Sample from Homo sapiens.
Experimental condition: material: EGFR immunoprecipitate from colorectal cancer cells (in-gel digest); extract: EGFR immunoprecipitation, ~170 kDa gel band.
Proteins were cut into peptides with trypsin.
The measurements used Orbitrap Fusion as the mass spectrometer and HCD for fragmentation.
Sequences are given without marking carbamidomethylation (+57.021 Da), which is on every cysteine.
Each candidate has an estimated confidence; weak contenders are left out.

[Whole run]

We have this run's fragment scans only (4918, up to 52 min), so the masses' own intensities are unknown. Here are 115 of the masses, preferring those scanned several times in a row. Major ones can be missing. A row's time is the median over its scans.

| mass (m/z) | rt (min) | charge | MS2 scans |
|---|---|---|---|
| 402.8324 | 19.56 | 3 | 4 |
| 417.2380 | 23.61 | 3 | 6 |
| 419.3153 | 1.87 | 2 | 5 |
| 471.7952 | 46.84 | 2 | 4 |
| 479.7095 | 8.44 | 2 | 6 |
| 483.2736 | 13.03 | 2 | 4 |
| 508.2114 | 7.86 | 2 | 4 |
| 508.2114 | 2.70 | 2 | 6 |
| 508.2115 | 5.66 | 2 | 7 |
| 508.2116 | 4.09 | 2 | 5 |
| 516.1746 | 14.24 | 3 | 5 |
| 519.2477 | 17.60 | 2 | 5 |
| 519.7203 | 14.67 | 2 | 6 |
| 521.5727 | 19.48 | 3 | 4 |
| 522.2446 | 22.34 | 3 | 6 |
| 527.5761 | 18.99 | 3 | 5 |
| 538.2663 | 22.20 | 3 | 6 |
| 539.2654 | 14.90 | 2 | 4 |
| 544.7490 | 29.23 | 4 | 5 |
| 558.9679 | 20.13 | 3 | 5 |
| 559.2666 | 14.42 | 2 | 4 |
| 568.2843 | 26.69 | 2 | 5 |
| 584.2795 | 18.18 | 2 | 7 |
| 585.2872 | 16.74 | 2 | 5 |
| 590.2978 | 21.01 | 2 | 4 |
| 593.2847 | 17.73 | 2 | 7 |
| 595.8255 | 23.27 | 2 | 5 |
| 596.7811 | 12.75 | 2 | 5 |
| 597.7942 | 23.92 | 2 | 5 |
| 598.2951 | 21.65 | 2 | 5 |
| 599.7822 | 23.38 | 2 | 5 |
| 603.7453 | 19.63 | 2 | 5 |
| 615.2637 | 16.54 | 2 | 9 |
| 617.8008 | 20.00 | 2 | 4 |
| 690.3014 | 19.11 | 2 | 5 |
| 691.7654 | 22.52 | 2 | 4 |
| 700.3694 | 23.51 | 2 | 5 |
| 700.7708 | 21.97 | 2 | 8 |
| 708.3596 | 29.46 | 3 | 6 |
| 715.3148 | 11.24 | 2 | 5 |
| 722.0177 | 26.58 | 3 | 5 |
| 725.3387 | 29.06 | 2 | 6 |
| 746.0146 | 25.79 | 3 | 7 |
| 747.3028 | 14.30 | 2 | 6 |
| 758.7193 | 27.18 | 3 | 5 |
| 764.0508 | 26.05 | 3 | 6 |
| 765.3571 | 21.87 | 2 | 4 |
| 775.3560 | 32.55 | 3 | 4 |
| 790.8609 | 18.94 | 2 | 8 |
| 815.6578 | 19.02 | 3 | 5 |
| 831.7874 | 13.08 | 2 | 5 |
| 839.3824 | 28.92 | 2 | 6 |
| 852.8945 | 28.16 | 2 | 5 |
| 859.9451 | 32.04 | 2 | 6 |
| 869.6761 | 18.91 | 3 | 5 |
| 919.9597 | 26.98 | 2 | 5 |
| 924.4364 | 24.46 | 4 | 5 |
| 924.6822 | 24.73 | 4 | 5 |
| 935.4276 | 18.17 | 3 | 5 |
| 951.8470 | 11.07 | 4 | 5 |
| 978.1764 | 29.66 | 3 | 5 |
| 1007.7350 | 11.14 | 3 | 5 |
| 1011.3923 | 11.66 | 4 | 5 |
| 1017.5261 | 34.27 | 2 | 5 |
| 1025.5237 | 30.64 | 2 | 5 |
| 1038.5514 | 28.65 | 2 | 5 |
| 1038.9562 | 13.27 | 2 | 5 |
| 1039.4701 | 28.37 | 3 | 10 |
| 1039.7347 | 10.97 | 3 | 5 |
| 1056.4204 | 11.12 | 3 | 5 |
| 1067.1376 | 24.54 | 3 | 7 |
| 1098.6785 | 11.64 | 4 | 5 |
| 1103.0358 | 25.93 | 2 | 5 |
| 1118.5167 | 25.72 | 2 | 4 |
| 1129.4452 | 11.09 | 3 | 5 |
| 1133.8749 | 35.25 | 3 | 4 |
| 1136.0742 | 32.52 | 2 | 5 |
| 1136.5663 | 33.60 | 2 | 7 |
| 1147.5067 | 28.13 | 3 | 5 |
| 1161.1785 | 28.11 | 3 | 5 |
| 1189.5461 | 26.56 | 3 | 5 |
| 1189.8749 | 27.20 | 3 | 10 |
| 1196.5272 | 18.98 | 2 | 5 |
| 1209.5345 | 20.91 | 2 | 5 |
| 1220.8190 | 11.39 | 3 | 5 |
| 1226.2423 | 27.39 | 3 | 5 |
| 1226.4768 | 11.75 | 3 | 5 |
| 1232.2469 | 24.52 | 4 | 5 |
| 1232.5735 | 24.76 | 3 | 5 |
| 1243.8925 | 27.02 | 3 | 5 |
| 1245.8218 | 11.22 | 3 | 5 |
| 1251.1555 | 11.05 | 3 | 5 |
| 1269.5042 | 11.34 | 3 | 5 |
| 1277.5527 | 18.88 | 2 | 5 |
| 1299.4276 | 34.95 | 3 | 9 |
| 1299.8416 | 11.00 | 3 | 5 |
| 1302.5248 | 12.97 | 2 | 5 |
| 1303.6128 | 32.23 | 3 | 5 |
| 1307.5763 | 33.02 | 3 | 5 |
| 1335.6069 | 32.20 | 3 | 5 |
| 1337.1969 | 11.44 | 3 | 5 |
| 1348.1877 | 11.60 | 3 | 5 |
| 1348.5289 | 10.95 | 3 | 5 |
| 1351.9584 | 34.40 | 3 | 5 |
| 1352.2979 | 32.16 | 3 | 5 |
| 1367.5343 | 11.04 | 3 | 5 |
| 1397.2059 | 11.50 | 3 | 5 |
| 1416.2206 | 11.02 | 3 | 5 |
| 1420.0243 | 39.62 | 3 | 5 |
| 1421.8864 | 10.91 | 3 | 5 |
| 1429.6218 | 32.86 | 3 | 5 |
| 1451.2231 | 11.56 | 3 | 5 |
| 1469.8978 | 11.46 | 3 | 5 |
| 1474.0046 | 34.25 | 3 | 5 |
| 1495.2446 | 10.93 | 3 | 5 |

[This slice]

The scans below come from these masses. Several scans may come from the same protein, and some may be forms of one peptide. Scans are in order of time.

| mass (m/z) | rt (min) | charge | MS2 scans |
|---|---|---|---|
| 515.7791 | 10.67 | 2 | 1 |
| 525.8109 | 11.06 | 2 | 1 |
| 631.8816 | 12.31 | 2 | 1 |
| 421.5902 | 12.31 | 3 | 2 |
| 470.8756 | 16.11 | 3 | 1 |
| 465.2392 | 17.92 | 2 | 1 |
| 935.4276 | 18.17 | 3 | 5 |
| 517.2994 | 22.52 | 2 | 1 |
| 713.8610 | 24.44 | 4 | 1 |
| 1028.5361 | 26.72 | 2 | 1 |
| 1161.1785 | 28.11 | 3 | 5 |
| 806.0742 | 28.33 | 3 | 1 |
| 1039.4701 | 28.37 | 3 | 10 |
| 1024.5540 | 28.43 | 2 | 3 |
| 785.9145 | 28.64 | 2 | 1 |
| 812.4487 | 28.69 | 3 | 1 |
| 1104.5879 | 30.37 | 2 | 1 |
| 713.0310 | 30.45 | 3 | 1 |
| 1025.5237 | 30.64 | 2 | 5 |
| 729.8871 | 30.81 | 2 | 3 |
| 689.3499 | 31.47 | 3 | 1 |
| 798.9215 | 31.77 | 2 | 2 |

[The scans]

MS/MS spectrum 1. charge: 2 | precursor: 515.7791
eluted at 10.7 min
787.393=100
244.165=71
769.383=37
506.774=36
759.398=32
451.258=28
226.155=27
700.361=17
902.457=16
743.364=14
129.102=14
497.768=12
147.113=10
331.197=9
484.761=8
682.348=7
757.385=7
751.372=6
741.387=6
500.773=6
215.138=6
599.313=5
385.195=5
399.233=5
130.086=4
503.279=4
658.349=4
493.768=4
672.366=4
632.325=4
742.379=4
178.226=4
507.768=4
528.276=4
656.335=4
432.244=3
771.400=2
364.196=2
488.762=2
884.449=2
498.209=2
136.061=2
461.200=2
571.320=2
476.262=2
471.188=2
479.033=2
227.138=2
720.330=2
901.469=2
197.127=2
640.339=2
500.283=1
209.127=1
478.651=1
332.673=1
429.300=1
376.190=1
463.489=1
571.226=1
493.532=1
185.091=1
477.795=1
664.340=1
Best hit: ELREATSPK
Match confidence: 99%
Source protein: Epidermal growth factor receptor (EGFR, P00533)
Identified fragments: 147.113 y1, 244.165 y2, 331.197 y3, 432.244 y4, 503.279 y5, 632.325 y6, 451.258 y8^2, 399.233 b3, 528.276 b4, 599.313 b5, 700.361 b6, 787.393 b7, 884.449 b8, 129.102 y1-18, 130.086 y1-17, 226.155 y2-18, 227.138 y2-17, 771.400 y7-17, 682.348 b6-18, 769.383 b7-18, 385.195 b7-18^2, 215.138 a2, 500.283 a4, 571.320 a5, 672.366 a6, 759.398 a7, 506.774 prec-18^2, 185.091 internal-SP

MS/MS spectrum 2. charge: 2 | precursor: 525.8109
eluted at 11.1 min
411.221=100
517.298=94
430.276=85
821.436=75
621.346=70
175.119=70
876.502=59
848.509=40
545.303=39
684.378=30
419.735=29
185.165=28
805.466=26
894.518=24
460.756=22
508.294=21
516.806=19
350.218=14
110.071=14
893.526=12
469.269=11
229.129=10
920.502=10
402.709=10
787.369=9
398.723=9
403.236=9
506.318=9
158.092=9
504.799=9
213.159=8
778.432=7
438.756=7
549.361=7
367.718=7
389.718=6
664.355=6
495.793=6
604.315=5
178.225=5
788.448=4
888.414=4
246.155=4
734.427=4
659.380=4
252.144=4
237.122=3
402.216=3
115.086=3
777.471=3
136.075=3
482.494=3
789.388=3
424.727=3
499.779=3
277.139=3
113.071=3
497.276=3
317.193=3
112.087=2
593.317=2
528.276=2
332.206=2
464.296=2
Best hit: LVHRDLAAR
Match confidence: 99%
Source protein: Epidermal growth factor receptor (EGFR, P00533) (or a close relative)
Identified fragments: 175.119 y1, 246.155 y2, 317.193 y3, 430.276 y4, 545.303 y5, 419.735 y7^2, 469.269 y8^2, 213.159 b2, 350.218 b3, 506.318 b4, 621.346 b5, 734.427 b6, 367.718 b6^2, 805.466 b7, 403.236 b7^2, 876.502 b8, 438.756 b8^2, 158.092 y1-17, 229.129 y2-17, 528.276 y5-17, 684.378 y6-17, 821.436 y7-17, 411.221 y7-17^2, 920.502 y8-17, 460.756 y8-17^2, 332.206 b3-18, 604.315 b5-17, 185.165 a2, 777.471 a7, 848.509 a8, 516.806 prec-18^2, 517.298 prec-17^2, 110.071 imm. H, 112.087 imm. R-17

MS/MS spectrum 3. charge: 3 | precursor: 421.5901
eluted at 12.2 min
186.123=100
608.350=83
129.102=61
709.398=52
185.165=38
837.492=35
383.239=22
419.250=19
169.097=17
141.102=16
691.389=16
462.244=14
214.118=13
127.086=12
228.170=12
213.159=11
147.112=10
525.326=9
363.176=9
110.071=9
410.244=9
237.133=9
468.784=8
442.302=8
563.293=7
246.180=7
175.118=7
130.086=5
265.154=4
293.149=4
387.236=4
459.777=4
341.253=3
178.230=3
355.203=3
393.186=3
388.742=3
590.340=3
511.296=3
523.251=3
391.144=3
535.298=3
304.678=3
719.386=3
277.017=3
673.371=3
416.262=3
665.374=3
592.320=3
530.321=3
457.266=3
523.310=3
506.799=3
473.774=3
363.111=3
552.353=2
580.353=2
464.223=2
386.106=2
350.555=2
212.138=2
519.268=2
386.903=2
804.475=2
Best hit: NVLVKTPQHVK
Match confidence: 99%
Source protein: Epidermal growth factor receptor (EGFR, P00533)
Identified fragments: 147.112 y1, 246.180 y2, 383.239 y3, 511.296 y4, 608.350 y5, 304.678 y5^2, 709.398 y6, 355.203 y6^2, 837.492 y7, 419.250 y7^2, 468.784 y8^2, 525.326 y9^2, 350.555 y9^3, 214.118 b2, 129.102 y1-18, 130.086 y1-17, 228.170 y2-18, 691.389 y6-18, 410.244 y7-18^2, 459.777 y8-18^2, 186.123 a2, 185.165 internal-VL-28, 213.159 internal-VL, 237.133 internal-HV, 341.253 internal-LVK, 363.176 internal-PQH, 442.302 internal-LVKT, 462.244 internal-PQHV, 464.223 internal-TPQH, 110.071 imm. H

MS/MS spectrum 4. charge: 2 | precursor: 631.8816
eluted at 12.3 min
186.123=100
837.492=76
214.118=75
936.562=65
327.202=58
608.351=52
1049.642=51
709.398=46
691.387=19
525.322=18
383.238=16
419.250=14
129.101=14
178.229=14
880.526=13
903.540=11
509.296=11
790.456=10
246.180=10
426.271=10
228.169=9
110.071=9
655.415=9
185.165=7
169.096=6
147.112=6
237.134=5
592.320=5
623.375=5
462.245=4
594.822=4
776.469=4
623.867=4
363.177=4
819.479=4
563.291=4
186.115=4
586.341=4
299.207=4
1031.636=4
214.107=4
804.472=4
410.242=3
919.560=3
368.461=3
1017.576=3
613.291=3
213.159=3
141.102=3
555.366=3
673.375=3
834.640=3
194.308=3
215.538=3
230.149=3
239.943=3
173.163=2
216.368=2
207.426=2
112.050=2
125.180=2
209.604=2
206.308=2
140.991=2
Same neutral mass as scan 3, at another charge and at about the same time. Recurring here: scan 3's y1, y2, y3, y5, y6, y7, y7^2 and y9^2.
Best hit: NVLVKTPQHVK
Match confidence: 99%
Source protein: Epidermal growth factor receptor (EGFR, P00533)
Identified fragments: 147.112 y1, 246.180 y2, 383.238 y3, 608.351 y5, 709.398 y6, 837.492 y7, 419.250 y7^2, 936.562 y8, 1049.642 y9, 525.322 y9^2, 214.118 b2, 327.202 b3, 426.271 b4, 655.415 b6, 880.526 b8, 1017.576 b9, 509.296 b9^2, 129.101 y1-18, 228.169 y2-18, 691.387 y6-18, 819.479 y7-18, 410.242 y7-18^2, 1031.636 y9-18, 186.123 a2, 299.207 a3, 623.375 prec-17^2, 185.165 internal-VL-28, 213.159 internal-VL, 230.149 internal-KT, 237.134 internal-HV, 363.177 internal-PQH, 462.245 internal-PQHV, 110.071 imm. H

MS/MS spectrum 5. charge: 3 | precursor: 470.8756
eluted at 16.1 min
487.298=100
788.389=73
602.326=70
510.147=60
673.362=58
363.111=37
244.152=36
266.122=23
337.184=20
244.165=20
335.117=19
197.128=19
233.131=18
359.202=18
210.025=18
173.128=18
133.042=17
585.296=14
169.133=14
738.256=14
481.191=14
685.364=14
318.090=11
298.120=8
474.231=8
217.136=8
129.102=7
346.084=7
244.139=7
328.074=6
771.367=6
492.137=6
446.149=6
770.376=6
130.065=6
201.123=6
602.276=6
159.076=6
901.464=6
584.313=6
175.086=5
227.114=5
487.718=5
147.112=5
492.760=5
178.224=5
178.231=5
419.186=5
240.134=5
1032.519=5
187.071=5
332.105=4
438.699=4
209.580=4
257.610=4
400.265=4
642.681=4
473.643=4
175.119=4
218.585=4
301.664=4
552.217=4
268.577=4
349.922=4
Best hit: CW[Oxidation]M[Oxidation]IDADSRPK
Match confidence: 90%
Source protein: Epidermal growth factor receptor (EGFR, P00533) (or a close relative)
Identified fragments: 147.112 y1, 244.165 y2, 400.265 y3, 487.298 y4, 244.152 y4^2, 602.326 y5, 301.664 y5^2, 673.362 y6, 337.184 y6^2, 788.389 y7, 901.464 y8, 363.111 b2, 510.147 b3, 738.256 b5, 129.102 y1-18, 584.313 y5-18, 585.296 y5-17, 770.376 y7-18, 771.367 y7-17, 446.149 b3-64, 492.137 b3-18, 133.042 a1, 335.117 a2, 159.076 internal-DA-28, 187.071 internal-DA, 244.139 internal-SR

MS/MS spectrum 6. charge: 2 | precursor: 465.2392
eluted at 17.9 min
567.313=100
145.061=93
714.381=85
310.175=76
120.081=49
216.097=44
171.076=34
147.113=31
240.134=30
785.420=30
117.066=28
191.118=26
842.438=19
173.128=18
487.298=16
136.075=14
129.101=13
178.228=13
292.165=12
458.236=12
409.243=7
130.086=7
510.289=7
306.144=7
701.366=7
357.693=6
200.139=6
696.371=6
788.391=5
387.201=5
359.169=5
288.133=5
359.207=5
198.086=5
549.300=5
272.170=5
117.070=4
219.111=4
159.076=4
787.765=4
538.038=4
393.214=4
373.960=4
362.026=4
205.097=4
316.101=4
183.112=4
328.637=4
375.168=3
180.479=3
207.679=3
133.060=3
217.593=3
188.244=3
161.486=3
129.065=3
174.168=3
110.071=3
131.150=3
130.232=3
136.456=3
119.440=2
Best hit: SGAFGTVYK
Match confidence: 99%
Source protein: Epidermal growth factor receptor (EGFR, P00533) (or a close relative)
Identified fragments: 147.113 y1, 310.175 y2, 409.243 y3, 510.289 y4, 567.313 y5, 714.381 y6, 357.693 y6^2, 785.420 y7, 393.214 y7^2, 842.438 y8, 145.061 b2, 216.097 b3, 129.101 y1-18, 130.086 y1-17, 292.165 y2-18, 549.300 y5-18, 696.371 y6-18, 198.086 b3-18, 117.066 a2, 129.065 internal-GA, 159.076 internal-GT, 191.118 internal-AF-28, 205.097 internal-FG, 219.111 internal-AF, 288.133 internal-FGT-18, 306.144 internal-FGT, 120.081 imm. F, 136.075 imm. Y

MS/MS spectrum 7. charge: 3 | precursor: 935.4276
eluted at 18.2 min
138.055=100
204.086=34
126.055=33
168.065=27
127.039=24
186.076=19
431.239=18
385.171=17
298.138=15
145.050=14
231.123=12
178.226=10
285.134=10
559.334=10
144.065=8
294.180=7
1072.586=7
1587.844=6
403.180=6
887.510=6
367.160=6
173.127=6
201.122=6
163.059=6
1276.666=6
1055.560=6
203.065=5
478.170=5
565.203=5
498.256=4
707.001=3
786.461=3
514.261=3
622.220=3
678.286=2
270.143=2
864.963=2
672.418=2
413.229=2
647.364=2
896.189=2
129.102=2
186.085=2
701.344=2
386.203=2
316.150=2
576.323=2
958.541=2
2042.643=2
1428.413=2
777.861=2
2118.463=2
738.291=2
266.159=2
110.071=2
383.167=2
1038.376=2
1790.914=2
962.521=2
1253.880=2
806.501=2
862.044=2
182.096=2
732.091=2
Best hit: DSLSIN[Glycan:HexNAc2Hex5]ATNIKHFK
Match confidence: 90%
Source protein: Epidermal growth factor receptor (EGFR, P00533)
Identified fragments: 294.180 y2, 431.239 y3, 559.334 y4, 672.418 y5, 786.461 y6, 887.510 y7, 958.541 y8, 1072.586 y9, 203.065 b2, 316.150 b3, 403.180 b4, 701.344 b7, 129.102 y1-18, 413.229 y3-18, 1055.560 y9-17, 298.138 b3-18, 385.171 b4-18, 498.256 b5-18, 1276.666 b12-18, 138.055 oxonium HexNAc fragment, 144.065 oxonium HexNAc fragment, 168.065 oxonium HexNAc-2H2O, 186.076 oxonium HexNAc-H2O, 204.086 oxonium HexNAc, 1587.844 Y0, 1790.914 Y1, 173.127 internal-SL-28, 186.085 internal-NA, 201.122 internal-SL, 266.159 internal-KH, 285.134 internal-HF, 386.203 internal-SINA, 110.071 imm. H

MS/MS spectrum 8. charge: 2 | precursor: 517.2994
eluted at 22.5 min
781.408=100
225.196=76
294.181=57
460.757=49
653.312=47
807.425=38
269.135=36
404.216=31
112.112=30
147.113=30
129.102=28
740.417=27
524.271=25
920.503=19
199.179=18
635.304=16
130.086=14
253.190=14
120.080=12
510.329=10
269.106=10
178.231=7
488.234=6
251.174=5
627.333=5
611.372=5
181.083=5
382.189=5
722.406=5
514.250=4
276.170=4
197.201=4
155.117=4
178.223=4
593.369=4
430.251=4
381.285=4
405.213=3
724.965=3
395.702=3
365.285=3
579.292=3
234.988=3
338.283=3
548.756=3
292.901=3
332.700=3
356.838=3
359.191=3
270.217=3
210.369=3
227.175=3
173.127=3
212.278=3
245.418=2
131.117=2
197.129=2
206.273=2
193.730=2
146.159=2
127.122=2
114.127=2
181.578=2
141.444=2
Best hit: unknown

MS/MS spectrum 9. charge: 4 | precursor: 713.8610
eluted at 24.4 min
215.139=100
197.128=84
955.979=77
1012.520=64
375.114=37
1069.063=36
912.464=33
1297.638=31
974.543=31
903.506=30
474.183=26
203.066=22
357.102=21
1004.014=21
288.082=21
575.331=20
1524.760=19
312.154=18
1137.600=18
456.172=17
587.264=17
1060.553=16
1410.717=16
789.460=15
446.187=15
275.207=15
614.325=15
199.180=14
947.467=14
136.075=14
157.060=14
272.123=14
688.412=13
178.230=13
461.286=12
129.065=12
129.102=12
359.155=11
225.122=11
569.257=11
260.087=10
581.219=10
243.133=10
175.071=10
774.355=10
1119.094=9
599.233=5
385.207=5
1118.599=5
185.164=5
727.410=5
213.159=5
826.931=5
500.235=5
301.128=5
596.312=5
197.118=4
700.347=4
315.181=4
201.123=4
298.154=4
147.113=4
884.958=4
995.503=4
Best hit: EISDGDVIISGNKNLCYANTINWKK
Match confidence: 99%
Source protein: Epidermal growth factor receptor (EGFR, P00533)
Identified fragments: 147.113 y1, 275.207 y2, 461.286 y3, 575.331 y4, 688.412 y5, 789.460 y6, 903.506 y7, 974.543 y8, 1137.600 y9, 1297.638 y10, 1410.717 y11, 1524.760 y12, 826.931 y13^2, 912.464 y15^2, 955.979 y16^2, 1012.520 y17^2, 1069.063 y18^2, 1118.599 y19^2, 243.133 b2, 129.102 y1-18, 947.467 y16-17^2, 1004.014 y17-17^2, 1060.553 y18-17^2, 225.122 b2-18, 312.154 b3-18, 599.233 b6-18, 215.139 a2, 175.071 internal-SD-28, 185.164 internal-VI-28, 201.123 internal-IS, 203.066 internal-SD, 213.159 internal-VI, 260.087 internal-SDG, 272.123 internal-GDV, 288.082 internal-DGD, 301.128 internal-NW, 315.181 internal-WK, 375.114 internal-SDGD, 385.207 internal-GDVI, 136.075 imm. Y, 1119.094 y19^2 iso1

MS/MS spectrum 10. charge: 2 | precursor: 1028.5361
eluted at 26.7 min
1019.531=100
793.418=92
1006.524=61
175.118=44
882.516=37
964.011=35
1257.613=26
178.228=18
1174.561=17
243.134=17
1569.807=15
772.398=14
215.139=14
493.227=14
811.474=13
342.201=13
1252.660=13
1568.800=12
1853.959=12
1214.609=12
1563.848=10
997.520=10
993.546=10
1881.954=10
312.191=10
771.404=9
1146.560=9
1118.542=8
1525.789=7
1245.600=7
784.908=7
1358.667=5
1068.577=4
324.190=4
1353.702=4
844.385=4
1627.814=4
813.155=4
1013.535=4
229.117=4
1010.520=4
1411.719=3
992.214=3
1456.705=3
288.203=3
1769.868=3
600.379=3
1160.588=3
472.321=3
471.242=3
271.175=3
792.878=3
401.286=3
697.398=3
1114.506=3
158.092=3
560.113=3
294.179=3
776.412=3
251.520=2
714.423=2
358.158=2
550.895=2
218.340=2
Best hit: ELVEPLTPSGEAPNQALLR and a sodium ion in place of a proton (+21.982 Da), position not fixed by the fragments
Match confidence: 90%
Source protein: Epidermal growth factor receptor (EGFR, P00533)
Identified fragments: 175.118 y1, 288.203 y2, 401.286 y3, 472.321 y4, 600.379 y5, 714.423 y6, 811.474 y7, 882.516 y8, 1068.577 y10, 1252.660 y12, 1353.702 y13, 1563.848 y15, 964.011 y18^2, 243.134 b2, 342.201 b3, 493.227 b4, 1174.561 b11, 1245.600 b12, 1456.705 b14, 1881.954 b18, 158.092 y1-17, 271.175 y2-17, 697.398 y6-17, 993.546 y9-18, 324.190 b3-18, 215.139 a2, 1146.560 a11, 1853.959 a18, 1019.531 prec-18^2, 294.179 internal-PLT-18, 312.191 internal-PLT

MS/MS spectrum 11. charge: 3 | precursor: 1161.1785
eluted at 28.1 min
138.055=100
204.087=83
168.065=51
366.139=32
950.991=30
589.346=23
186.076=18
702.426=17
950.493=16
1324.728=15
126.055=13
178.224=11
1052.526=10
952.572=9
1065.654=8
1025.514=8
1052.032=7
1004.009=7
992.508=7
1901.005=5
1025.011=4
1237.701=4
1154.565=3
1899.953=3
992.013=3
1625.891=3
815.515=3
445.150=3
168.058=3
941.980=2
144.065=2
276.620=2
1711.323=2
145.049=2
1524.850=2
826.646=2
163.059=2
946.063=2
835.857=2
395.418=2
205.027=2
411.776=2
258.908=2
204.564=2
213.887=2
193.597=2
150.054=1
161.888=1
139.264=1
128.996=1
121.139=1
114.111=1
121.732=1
Best hit: N[Glycan:HexNAc3Hex6]CTSISGDLHILPVAFR
Match confidence: 90%
Source protein: Epidermal growth factor receptor (EGFR, P00533)
Identified fragments: 589.346 y5, 702.426 y6, 815.515 y7, 952.572 y8, 1065.654 y9, 1237.701 y11, 1324.728 y12, 1524.850 y14, 1625.891 y15, 445.150 b4-18, 138.055 oxonium HexNAc fragment, 144.065 oxonium HexNAc fragment, 168.065 oxonium HexNAc-2H2O, 186.076 oxonium HexNAc-H2O, 204.087 oxonium HexNAc, 366.139 oxonium HexHexNAc, 950.493 Y0^2, 1052.032 Y1^2, 1899.953 Y0, 950.991 Y0^2 iso1, 1052.526 Y1^2 iso1

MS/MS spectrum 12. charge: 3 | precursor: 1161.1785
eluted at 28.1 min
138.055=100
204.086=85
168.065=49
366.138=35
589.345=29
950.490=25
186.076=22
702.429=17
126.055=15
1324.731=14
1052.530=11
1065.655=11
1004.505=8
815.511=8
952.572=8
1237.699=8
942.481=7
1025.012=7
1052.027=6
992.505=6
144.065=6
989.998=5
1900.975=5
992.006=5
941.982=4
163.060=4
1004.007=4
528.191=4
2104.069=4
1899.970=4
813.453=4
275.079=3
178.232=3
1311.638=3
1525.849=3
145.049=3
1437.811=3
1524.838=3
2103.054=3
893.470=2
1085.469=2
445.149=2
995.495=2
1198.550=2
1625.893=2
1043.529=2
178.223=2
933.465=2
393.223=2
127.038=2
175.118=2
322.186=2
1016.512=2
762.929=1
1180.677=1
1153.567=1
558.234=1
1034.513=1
Best hit: N[Glycan:HexNAc3Hex6]CTSISGDLHILPVAFR
Match confidence: 90%
Source protein: Epidermal growth factor receptor (EGFR, P00533)
Identified fragments: 175.118 y1, 322.186 y2, 393.223 y3, 589.345 y5, 702.429 y6, 815.511 y7, 952.572 y8, 1065.655 y9, 1180.677 y10, 1237.699 y11, 1324.731 y12, 1437.811 y13, 1524.838 y14, 762.929 y14^2, 1625.893 y15, 813.453 y15^2, 893.470 y16^2, 275.079 b2, 1085.469 b10, 1198.550 b11, 1311.638 b12, 445.149 b4-18, 558.234 b5-18, 138.055 oxonium HexNAc fragment, 144.065 oxonium HexNAc fragment, 168.065 oxonium HexNAc-2H2O, 186.076 oxonium HexNAc-H2O, 204.086 oxonium HexNAc, 366.138 oxonium HexHexNAc, 528.191 oxonium Hex2HexNAc, 950.490 Y0^2, 1052.027 Y1^2, 1153.567 Y2^2, 1899.970 Y0, 2103.054 Y1, 1052.530 Y1^2 iso1, 1525.849 y14 iso1, 1900.975 Y0 iso1, 2104.069 Y1 iso1

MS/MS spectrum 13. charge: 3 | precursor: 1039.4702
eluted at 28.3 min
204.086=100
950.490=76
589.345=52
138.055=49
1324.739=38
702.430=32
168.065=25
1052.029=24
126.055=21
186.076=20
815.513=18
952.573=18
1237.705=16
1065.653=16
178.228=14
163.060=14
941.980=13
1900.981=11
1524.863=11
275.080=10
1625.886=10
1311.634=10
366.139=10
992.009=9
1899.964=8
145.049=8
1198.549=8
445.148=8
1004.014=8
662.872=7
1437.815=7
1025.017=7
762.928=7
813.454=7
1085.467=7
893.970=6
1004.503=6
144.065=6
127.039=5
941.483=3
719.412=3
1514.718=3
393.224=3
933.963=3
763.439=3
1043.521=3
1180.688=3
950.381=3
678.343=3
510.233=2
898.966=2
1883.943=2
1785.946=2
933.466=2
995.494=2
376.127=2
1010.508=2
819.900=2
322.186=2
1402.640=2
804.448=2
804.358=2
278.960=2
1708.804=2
Best hit: N[Glycan:HexNAc2Hex5]CTSISGDLHILPVAFR
Match confidence: 90%
Source protein: Epidermal growth factor receptor (EGFR, P00533)
Identified fragments: 322.186 y2, 393.224 y3, 589.345 y5, 702.430 y6, 815.513 y7, 952.573 y8, 1065.653 y9, 1180.688 y10, 1237.705 y11, 1324.739 y12, 662.872 y12^2, 1437.815 y13, 719.412 y13^2, 1524.863 y14, 762.928 y14^2, 1625.886 y15, 813.454 y15^2, 1785.946 y16, 275.080 b2, 376.127 b3, 1085.467 b10, 1198.549 b11, 1311.634 b12, 804.448 y15-18^2, 445.148 b4-18, 138.055 oxonium HexNAc fragment, 144.065 oxonium HexNAc fragment, 168.065 oxonium HexNAc-2H2O, 186.076 oxonium HexNAc-H2O, 204.086 oxonium HexNAc, 366.139 oxonium HexHexNAc, 950.490 Y0^2, 1052.029 Y1^2, 1899.964 Y0, 1900.981 Y0 iso1

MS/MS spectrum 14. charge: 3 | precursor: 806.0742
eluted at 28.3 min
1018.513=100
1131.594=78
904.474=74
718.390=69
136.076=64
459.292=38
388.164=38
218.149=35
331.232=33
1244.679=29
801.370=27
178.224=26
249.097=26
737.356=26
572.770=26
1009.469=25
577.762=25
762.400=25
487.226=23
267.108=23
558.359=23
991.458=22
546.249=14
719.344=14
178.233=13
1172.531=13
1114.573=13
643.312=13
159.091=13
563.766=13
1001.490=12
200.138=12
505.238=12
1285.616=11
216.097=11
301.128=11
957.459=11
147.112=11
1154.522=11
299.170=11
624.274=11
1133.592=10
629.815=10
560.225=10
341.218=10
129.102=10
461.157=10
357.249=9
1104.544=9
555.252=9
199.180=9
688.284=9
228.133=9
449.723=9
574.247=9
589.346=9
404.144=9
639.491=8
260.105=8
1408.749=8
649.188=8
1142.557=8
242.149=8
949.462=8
Best hit: EHKDNIGSQYLLNWCVQIAK
Match confidence: 99%
Source protein: Epidermal growth factor receptor (EGFR, P00533)
Identified fragments: 147.112 y1, 218.149 y2, 331.232 y3, 459.292 y4, 558.359 y5, 718.390 y6, 904.474 y7, 1018.513 y8, 1131.594 y9, 1244.679 y10, 267.108 b2, 624.274 b5, 737.356 b6, 1009.469 b9, 505.238 b9^2, 1172.531 b10, 1285.616 b11, 643.312 b11^2, 129.102 y1-18, 200.138 y2-18, 1001.490 y8-17, 1114.573 y9-17, 249.097 b2-18, 719.344 b6-18, 991.458 b9-18, 1154.522 b10-18, 577.762 b10-18^2, 216.097 internal-SQ, 228.133 internal-NI, 242.149 internal-QI, 260.105 internal-CV, 301.128 internal-NW, 341.218 internal-LLN, 388.164 internal-CVQ, 461.157 internal-NWC, 560.225 internal-NWCV, 574.247 internal-LNWC, 136.076 imm. Y, 159.091 imm. W

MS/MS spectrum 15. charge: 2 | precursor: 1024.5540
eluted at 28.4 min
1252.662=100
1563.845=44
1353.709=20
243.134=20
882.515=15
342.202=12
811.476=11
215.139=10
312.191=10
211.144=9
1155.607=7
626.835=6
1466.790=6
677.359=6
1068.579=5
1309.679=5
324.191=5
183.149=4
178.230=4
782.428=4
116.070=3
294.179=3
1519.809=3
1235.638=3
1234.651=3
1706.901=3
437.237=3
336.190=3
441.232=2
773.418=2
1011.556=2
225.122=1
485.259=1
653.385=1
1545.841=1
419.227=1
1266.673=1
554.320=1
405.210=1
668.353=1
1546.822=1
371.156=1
Relative to scan 10, this peptide measures about 7.96 Da lighter. Shared peaks include scan 10's b2, b3, y7, y8, y10, y12, y13 and y15. Shifted by that mass: scan 10's b4 to 485.259.
Best hit: ELVE[Methyl]PLTPSGEAPNQALLR
Match confidence: 90%
Source protein: Epidermal growth factor receptor (EGFR, P00533)
Identified fragments: 811.476 y7, 882.515 y8, 1011.556 y9, 1068.579 y10, 1155.607 y11, 1252.662 y12, 626.835 y12^2, 1353.709 y13, 677.359 y13^2, 1466.790 y14, 1563.845 y15, 782.428 y15^2, 1706.901 y16, 243.134 b2, 342.202 b3, 485.259 b4, 1234.651 y12-18, 1235.638 y12-17, 668.353 y13-18^2, 1545.841 y15-18, 1546.822 y15-17, 773.418 y15-18^2, 225.122 b2-18, 324.191 b3-18, 215.139 a2, 183.149 internal-PL-28, 211.144 internal-PL, 294.179 internal-PLT-18, 312.191 internal-PLT, 371.156 internal-PSGE

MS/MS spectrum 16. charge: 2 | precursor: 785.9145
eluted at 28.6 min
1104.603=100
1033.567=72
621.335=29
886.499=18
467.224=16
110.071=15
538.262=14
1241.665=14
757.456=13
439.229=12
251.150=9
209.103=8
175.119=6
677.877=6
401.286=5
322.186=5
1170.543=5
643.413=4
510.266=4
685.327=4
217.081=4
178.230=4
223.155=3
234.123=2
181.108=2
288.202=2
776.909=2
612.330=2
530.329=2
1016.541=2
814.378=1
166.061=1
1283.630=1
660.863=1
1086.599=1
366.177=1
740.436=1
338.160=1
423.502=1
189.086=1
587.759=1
Best hit: TDLHAFENLEIIR
Match confidence: 99%
Source protein: Epidermal growth factor receptor (EGFR, P00533)
Identified fragments: 175.119 y1, 288.202 y2, 401.286 y3, 530.329 y4, 643.413 y5, 757.456 y6, 886.499 y7, 1033.567 y8, 1104.603 y9, 1241.665 y10, 621.335 y10^2, 677.877 y11^2, 217.081 b2, 467.224 b4, 538.262 b5, 685.327 b6, 814.378 b7, 1170.543 b10, 1283.630 b11, 740.436 y6-17, 1016.541 y8-17, 1086.599 y9-18, 612.330 y10-18^2, 189.086 a2, 439.229 a4, 510.266 a5, 776.909 prec-18^2, 181.108 internal-HA-28, 209.103 internal-HA, 223.155 internal-LH-28, 251.150 internal-LH, 322.186 internal-LHA, 366.177 internal-DLH, 110.071 imm. H

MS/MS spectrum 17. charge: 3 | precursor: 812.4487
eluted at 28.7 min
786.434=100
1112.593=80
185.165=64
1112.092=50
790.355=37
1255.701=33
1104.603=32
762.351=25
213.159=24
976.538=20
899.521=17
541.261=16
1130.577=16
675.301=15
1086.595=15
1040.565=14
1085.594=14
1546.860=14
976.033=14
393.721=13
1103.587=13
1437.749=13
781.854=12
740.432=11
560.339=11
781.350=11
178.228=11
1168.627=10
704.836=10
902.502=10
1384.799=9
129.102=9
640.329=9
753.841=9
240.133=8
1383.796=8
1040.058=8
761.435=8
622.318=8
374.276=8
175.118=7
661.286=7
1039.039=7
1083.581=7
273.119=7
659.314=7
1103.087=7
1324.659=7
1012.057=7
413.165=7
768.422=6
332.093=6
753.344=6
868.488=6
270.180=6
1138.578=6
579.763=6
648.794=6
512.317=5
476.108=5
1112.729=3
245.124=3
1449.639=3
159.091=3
Best hit: VLGSGAFGTVYKGLWIPEGEKVK
Match confidence: 99%
Source protein: Epidermal growth factor receptor (EGFR, P00533)
Identified fragments: 374.276 y3, 560.339 y5, 786.434 y7, 393.721 y7^2, 899.521 y8, 1085.594 y9, 1255.701 y11, 1383.796 y12, 1546.860 y13, 902.502 y16^2, 976.033 y17^2, 1040.058 y19^2, 1083.581 y20^2, 1112.092 y21^2, 1168.627 y22^2, 213.159 b2, 270.180 b3, 129.102 y1-18, 768.422 y7-18, 1103.087 y21-18^2, 1103.587 y21-17^2, 185.165 a2, 273.119 internal-GSGA, 413.165 internal-PEGE, 541.261 internal-PEGEK, 640.329 internal-PEGEKV, 159.091 imm. W, 976.538 y17^2 iso1, 1040.565 y19^2 iso1, 1086.595 y9 iso1, 1112.593 y21^2 iso1, 1384.799 y12 iso1

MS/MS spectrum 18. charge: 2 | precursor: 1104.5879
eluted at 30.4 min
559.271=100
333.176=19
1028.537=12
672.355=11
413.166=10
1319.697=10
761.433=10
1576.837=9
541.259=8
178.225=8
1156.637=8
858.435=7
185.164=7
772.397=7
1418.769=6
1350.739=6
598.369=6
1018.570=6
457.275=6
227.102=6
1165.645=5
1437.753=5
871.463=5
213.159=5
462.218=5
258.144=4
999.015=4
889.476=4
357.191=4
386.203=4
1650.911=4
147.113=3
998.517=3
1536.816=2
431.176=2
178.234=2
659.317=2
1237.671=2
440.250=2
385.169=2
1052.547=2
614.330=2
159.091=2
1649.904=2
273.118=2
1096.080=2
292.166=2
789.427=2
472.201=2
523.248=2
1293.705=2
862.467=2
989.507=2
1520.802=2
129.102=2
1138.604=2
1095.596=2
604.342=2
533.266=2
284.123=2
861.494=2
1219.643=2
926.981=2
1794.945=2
Against scan 17, the neutral mass is about 227.16 Da lighter. Shared peaks include scan 17's b2. Shifted by that mass: that scan's y3 to 147.113 (y1 here), y5 to 333.176 (y3 here), y7 to 559.271 (y5 here), y8 to 672.355 (y6 here), y9 to 858.435 (y7 here).
Best hit: VLGSGAFGTVYKGLWIPEGEK
Match confidence: 99%
Source protein: Epidermal growth factor receptor (EGFR, P00533)
Identified fragments: 147.113 y1, 333.176 y3, 462.218 y4, 559.271 y5, 672.355 y6, 858.435 y7, 1028.537 y9, 1156.637 y10, 1319.697 y11, 1418.769 y12, 1576.837 y14, 1794.945 y16, 998.517 y19^2, 213.159 b2, 889.476 b10, 1052.547 b11, 1350.739 b14, 1536.816 b15, 1649.904 b16, 129.102 y1-18, 258.144 y2-18, 541.259 y5-18, 989.507 y19-18^2, 614.330 b7-18, 772.397 b9-18, 871.463 b10-18, 1219.643 b13-18, 185.164 a2, 1096.080 prec-17^2, 227.102 internal-PE, 273.118 internal-GSGA, 284.123 internal-PEG, 292.166 internal-YK, 357.191 internal-GLW, 413.166 internal-PEGE, 159.091 imm. W, 999.015 y19^2 iso1

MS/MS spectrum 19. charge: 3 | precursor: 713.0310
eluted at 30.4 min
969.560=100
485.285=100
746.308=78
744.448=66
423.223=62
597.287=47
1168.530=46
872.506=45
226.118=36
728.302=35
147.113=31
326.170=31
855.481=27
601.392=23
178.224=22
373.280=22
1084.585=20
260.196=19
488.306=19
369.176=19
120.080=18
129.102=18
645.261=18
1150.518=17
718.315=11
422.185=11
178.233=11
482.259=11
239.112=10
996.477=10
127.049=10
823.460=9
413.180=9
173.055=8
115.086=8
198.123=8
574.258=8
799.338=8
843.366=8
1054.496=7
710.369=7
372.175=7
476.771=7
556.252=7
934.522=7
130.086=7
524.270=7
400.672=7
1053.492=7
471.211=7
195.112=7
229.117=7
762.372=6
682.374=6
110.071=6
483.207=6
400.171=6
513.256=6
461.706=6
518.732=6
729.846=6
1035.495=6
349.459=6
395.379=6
Best hit: GDSFTHTPPLDPQE[Methyl]LDILK
Match confidence: 90%
Source protein: Epidermal growth factor receptor (EGFR, P00533)
Identified fragments: 147.113 y1, 260.196 y2, 373.280 y3, 488.306 y4, 601.392 y5, 744.448 y6, 872.506 y7, 969.560 y8, 485.285 y8^2, 1084.585 y9, 173.055 b2, 645.261 b6, 746.308 b7, 843.366 b8, 422.185 b8^2, 1053.492 b10, 1168.530 b11, 129.102 y1-18, 130.086 y1-17, 855.481 y7-17, 476.771 y8-17^2, 728.302 b7-18, 413.180 b8-18^2, 461.706 b9-18^2, 1035.495 b10-18, 1150.518 b11-18, 718.315 a7, 195.112 internal-PP, 198.123 internal-PQ-28, 226.118 internal-PQ, 229.117 internal-LD, 239.112 internal-TH, 326.170 internal-PLD, 369.176 internal-PQE[Methyl], 372.175 internal-E[Methyl]LD, 423.223 internal-PPLD, 482.259 internal-PQE[Methyl]L, 597.287 internal-PQE[Methyl]LD, 710.369 internal-PQE[Methyl]LDI, 110.071 imm. H, 120.080 imm. F, 1054.496 b10 iso1

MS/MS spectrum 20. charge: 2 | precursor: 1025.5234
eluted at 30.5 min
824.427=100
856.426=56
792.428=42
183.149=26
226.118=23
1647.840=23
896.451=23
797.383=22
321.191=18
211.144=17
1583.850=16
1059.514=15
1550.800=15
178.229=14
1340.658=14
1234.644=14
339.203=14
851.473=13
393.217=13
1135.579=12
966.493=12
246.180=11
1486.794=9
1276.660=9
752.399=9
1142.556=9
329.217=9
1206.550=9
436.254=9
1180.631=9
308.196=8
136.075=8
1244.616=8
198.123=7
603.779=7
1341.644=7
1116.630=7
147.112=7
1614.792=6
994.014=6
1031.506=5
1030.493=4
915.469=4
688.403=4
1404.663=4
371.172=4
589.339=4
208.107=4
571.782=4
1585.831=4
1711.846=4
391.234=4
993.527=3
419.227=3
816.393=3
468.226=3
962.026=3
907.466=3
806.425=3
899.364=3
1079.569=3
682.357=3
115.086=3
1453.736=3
Best hit: LPQPPICTIDVYM[Oxidation]IM[Oxidation]VK
Match confidence: 99%
Source protein: Epidermal growth factor receptor (EGFR, P00533) (or a close relative)
Identified fragments: 147.112 y1, 246.180 y2, 393.217 y3, 816.393 y6, 915.469 y7, 1030.493 y8, 1244.616 y10, 1404.663 y11, 1614.792 y13, 1711.846 y14, 856.426 y14^2, 211.144 b2, 339.203 b3, 436.254 b4, 806.425 b7, 907.466 b8, 1135.579 b10, 1234.644 b11, 329.217 y3-64, 589.339 y5-64, 752.399 y6-64, 851.473 y7-64, 966.493 y8-64, 1180.631 y10-64, 1340.658 y11-64, 1453.736 y12-64, 1550.800 y13-64, 1647.840 y14-64, 824.427 y14-64^2, 321.191 b3-18, 419.227 b4-17, 183.149 a2, 993.527 prec-64^2, 308.196 internal-PPI, 371.172 internal-PIC, 468.226 internal-PPIC, 682.357 internal-PPICTI, 136.075 imm. Y

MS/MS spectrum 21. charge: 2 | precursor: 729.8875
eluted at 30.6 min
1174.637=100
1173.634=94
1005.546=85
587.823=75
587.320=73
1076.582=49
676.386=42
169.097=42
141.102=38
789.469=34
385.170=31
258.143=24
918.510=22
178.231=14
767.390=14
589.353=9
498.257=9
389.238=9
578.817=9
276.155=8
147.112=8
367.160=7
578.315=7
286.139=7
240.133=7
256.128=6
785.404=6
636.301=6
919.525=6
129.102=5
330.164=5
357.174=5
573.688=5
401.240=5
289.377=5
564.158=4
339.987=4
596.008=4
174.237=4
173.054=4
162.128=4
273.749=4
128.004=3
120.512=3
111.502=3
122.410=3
Best hit: DGIPASEISSILEK
Match confidence: 99%
Source protein: Epidermal growth factor receptor (EGFR, P00533)
Identified fragments: 147.112 y1, 276.155 y2, 389.238 y3, 589.353 y5, 676.386 y6, 789.469 y7, 918.510 y8, 1005.546 y9, 1076.582 y10, 1173.634 y11, 587.320 y11^2, 173.054 b2, 286.139 b3, 129.102 y1-18, 578.315 y11-18^2, 258.143 a3, 141.102 internal-PA-28, 169.097 internal-PA, 256.128 internal-PAS, 330.164 internal-SEI, 385.170 internal-PASE, 401.240 internal-ISSI, 498.257 internal-PASEI, 578.817 y11-18^2 iso1, 587.823 y11^2 iso1, 1174.637 y11 iso1

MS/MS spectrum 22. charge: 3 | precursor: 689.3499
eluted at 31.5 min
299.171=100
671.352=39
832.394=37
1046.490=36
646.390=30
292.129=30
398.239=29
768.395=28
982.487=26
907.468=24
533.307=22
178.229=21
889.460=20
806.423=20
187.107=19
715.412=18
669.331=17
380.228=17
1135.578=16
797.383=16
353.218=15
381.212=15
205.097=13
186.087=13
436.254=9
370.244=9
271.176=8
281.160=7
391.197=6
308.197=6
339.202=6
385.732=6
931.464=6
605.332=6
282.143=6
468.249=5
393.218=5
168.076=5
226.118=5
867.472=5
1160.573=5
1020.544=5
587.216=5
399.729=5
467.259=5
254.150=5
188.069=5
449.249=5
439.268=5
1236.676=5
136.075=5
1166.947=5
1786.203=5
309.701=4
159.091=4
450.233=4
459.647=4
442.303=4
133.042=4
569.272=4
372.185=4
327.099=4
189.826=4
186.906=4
Against scan 20, the neutral mass is about 16.00 Da heavier. Shared peaks include that scan's b3, b4, b7, b8, b10 and y3. Moved by the same mass: that scan's y6 to 832.394, y7 to 931.464, y8 to 1046.490.
Best hit: LPQPPICTIDVYM[Dioxidation]IM[Oxidation]VK
Match confidence: 80%
Source protein: Epidermal growth factor receptor (EGFR, P00533) (or a close relative), if the peptide is right
Identified fragments: 393.218 y3, 669.331 y5, 832.394 y6, 931.464 y7, 1046.490 y8, 339.202 b3, 436.254 b4, 533.307 b5, 646.390 b6, 806.423 b7, 907.468 b8, 1020.544 b9, 1135.578 b10, 442.303 y4-64, 605.332 y5-64, 768.395 y6-64, 982.487 y8-64, 889.460 b8-18, 308.197 internal-PPI, 569.272 internal-PPICT, 587.216 internal-YM[Dioxidation]IM[Oxidation], 133.042 imm. C(cam), 136.075 imm. Y

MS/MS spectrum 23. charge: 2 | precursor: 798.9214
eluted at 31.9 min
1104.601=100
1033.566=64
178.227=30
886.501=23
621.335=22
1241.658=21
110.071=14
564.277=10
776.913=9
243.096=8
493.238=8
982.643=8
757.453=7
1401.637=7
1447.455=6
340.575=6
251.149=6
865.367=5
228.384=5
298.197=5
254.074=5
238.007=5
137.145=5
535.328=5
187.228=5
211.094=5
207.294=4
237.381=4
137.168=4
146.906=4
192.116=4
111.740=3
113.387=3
Compared with scan 16, this peptide measures about 26.01 Da heavier. The peaks in common include scan 16's y6, y7, y8, y9, y10 and y10^2. Shifted by that mass: scan 16's b2 to 243.096, b4 to 493.238, b5 to 564.277.
Best hit: [Delta:H(2)C(2)]-TDLHAFENLEIIR
Match confidence: 85%
Source protein: Epidermal growth factor receptor (EGFR, P00533)
Identified fragments: 757.453 y6, 886.501 y7, 1033.566 y8, 1104.601 y9, 1241.658 y10, 621.335 y10^2, 243.096 b2, 493.238 b4, 564.277 b5, 251.149 internal-LH, 110.071 imm. H

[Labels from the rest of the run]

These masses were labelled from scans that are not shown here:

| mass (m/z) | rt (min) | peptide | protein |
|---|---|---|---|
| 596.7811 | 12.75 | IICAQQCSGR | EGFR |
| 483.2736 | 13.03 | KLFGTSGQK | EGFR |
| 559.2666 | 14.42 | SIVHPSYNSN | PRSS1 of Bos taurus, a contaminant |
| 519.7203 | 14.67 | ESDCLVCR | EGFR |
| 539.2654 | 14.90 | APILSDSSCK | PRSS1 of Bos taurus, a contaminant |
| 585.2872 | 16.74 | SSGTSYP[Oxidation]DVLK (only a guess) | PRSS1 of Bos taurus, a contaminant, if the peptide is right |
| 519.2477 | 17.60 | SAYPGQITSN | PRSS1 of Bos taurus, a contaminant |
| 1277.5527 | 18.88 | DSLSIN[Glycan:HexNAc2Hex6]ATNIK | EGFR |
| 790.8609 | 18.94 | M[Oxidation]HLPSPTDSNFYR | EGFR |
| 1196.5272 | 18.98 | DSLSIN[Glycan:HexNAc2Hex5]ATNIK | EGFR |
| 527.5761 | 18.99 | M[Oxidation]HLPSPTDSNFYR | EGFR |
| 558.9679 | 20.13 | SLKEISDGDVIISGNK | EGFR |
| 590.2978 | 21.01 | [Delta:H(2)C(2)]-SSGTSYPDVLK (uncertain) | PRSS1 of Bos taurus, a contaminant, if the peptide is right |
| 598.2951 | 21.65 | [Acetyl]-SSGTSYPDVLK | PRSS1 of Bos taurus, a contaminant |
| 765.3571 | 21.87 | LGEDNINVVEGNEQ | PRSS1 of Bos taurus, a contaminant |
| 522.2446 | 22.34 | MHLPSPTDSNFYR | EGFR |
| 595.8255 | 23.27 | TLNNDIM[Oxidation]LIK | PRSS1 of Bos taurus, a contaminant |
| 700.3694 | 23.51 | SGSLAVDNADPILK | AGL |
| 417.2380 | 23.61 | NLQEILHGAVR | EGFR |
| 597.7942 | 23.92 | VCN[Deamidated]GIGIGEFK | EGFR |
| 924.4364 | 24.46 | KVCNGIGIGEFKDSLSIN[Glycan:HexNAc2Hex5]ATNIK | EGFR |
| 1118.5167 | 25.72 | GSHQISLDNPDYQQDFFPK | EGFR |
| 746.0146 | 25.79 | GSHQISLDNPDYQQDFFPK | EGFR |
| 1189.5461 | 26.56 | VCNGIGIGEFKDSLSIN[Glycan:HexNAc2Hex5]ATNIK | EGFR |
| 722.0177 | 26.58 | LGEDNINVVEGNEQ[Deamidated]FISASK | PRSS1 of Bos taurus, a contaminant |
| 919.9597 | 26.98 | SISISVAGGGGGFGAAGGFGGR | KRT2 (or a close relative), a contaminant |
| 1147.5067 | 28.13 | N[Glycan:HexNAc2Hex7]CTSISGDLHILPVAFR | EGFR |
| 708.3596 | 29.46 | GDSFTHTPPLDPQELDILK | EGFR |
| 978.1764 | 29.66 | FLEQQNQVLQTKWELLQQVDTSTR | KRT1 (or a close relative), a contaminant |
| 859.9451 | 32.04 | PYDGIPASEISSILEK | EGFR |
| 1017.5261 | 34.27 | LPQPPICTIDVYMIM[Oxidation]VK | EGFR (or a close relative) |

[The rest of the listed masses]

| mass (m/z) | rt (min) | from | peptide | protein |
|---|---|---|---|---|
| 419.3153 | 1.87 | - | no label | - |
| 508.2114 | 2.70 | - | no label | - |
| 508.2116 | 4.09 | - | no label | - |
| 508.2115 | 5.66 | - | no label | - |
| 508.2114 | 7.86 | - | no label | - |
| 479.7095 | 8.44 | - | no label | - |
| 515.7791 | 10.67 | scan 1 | ELREATSPK | EGFR |
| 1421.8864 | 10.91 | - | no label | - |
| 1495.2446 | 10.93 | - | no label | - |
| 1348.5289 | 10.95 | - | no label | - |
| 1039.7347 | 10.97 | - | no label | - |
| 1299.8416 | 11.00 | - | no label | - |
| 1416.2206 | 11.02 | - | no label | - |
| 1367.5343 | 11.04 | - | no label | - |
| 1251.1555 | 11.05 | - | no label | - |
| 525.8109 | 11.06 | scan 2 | LVHRDLAAR | EGFR (or a close relative) |
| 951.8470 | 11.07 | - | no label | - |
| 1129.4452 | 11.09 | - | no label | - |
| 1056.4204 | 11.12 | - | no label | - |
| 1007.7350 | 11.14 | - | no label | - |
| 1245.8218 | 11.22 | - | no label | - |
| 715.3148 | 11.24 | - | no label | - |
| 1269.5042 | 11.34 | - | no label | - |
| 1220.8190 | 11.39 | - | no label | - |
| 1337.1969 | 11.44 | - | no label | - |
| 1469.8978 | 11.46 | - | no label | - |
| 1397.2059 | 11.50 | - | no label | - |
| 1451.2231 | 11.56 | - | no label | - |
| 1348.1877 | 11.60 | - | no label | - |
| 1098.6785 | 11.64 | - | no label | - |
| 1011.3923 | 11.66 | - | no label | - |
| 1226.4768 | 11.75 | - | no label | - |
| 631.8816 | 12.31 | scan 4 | NVLVKTPQHVK | EGFR |
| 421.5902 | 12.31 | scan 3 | NVLVKTPQHVK | EGFR |
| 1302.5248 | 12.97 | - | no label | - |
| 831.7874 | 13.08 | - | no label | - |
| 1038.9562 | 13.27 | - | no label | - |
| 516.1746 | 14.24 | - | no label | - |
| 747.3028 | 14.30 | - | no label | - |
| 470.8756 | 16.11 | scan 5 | CW[Oxidation]M[Oxidation]IDADSRPK | EGFR (or a close relative) |
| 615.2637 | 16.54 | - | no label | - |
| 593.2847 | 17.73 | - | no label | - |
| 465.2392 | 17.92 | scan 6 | SGAFGTVYK | EGFR (or a close relative) |
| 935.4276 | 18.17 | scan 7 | DSLSIN[Glycan:HexNAc2Hex5]ATNIKHFK | EGFR |
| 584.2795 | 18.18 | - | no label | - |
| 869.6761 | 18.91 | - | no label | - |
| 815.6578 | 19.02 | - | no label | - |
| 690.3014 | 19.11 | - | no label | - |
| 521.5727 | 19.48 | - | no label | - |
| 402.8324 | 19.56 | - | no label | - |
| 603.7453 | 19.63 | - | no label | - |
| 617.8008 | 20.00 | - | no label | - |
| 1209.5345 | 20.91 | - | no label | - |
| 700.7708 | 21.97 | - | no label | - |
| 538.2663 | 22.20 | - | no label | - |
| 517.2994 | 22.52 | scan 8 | no label | - |
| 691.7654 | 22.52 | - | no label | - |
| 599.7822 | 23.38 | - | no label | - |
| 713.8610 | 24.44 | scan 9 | EISDGDVIISGNKNLCYANTINWKK | EGFR |
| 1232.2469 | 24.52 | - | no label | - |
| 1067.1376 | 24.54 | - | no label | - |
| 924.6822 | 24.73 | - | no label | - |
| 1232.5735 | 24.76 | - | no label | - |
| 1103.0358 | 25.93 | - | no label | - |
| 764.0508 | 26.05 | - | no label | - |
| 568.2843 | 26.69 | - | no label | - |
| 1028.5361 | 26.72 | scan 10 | ELVEPLTPSGEAPNQALLR + a sodium ion in place of a proton (+21.982 Da) (site open) | EGFR |
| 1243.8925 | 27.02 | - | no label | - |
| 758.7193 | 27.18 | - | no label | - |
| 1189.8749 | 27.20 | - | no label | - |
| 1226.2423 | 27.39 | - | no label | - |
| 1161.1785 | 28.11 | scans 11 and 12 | N[Glycan:HexNAc3Hex6]CTSISGDLHILPVAFR | EGFR |
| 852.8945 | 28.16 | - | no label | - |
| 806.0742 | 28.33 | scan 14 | EHKDNIGSQYLLNWCVQIAK | EGFR |
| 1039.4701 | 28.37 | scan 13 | N[Glycan:HexNAc2Hex5]CTSISGDLHILPVAFR | EGFR |
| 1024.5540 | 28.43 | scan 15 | ELVE[Methyl]PLTPSGEAPNQALLR | EGFR |
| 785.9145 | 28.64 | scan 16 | TDLHAFENLEIIR | EGFR |
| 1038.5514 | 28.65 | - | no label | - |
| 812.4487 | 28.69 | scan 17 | VLGSGAFGTVYKGLWIPEGEKVK | EGFR |
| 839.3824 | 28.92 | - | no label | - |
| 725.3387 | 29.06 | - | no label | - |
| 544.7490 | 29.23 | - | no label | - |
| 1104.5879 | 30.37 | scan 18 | VLGSGAFGTVYKGLWIPEGEK | EGFR |
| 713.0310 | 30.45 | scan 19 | GDSFTHTPPLDPQE[Methyl]LDILK | EGFR |
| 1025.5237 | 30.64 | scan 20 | LPQPPICTIDVYM[Oxidation]IM[Oxidation]VK | EGFR (or a close relative) |
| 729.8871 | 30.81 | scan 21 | DGIPASEISSILEK | EGFR |
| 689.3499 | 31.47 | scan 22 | LPQPPICTIDVYM[Dioxidation]IM[Oxidation]VK (uncertain) | EGFR (or a close relative), if the peptide is right |
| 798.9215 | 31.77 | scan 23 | [Delta:H(2)C(2)]-TDLHAFENLEIIR | EGFR |
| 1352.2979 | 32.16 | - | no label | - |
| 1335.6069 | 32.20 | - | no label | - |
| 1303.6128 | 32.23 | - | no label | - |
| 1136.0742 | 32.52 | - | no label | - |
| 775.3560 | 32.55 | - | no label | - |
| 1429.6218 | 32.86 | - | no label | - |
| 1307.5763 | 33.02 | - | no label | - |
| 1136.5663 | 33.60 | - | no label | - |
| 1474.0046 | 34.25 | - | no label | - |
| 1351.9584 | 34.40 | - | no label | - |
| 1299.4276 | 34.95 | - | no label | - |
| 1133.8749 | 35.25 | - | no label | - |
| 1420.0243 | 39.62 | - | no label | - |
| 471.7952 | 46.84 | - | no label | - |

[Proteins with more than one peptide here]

- Scans 1, 2, 3, 4, 5, 6, 7, 9, 10, 11, 12, 13, 14, 15, 16, 17, 18, 19, 20, 21 and 23: 16 peptides of Epidermal growth factor receptor (EGFR, P00533). These scans cover residues 347-396, 415-427, 455-479, 687-705, 717-739, 746-754, 804-823, 833-852, 916-929 and 933-960 of its 1210 residues. 4 of the peptides could also come from a close relative. Scan 22 may belong here too.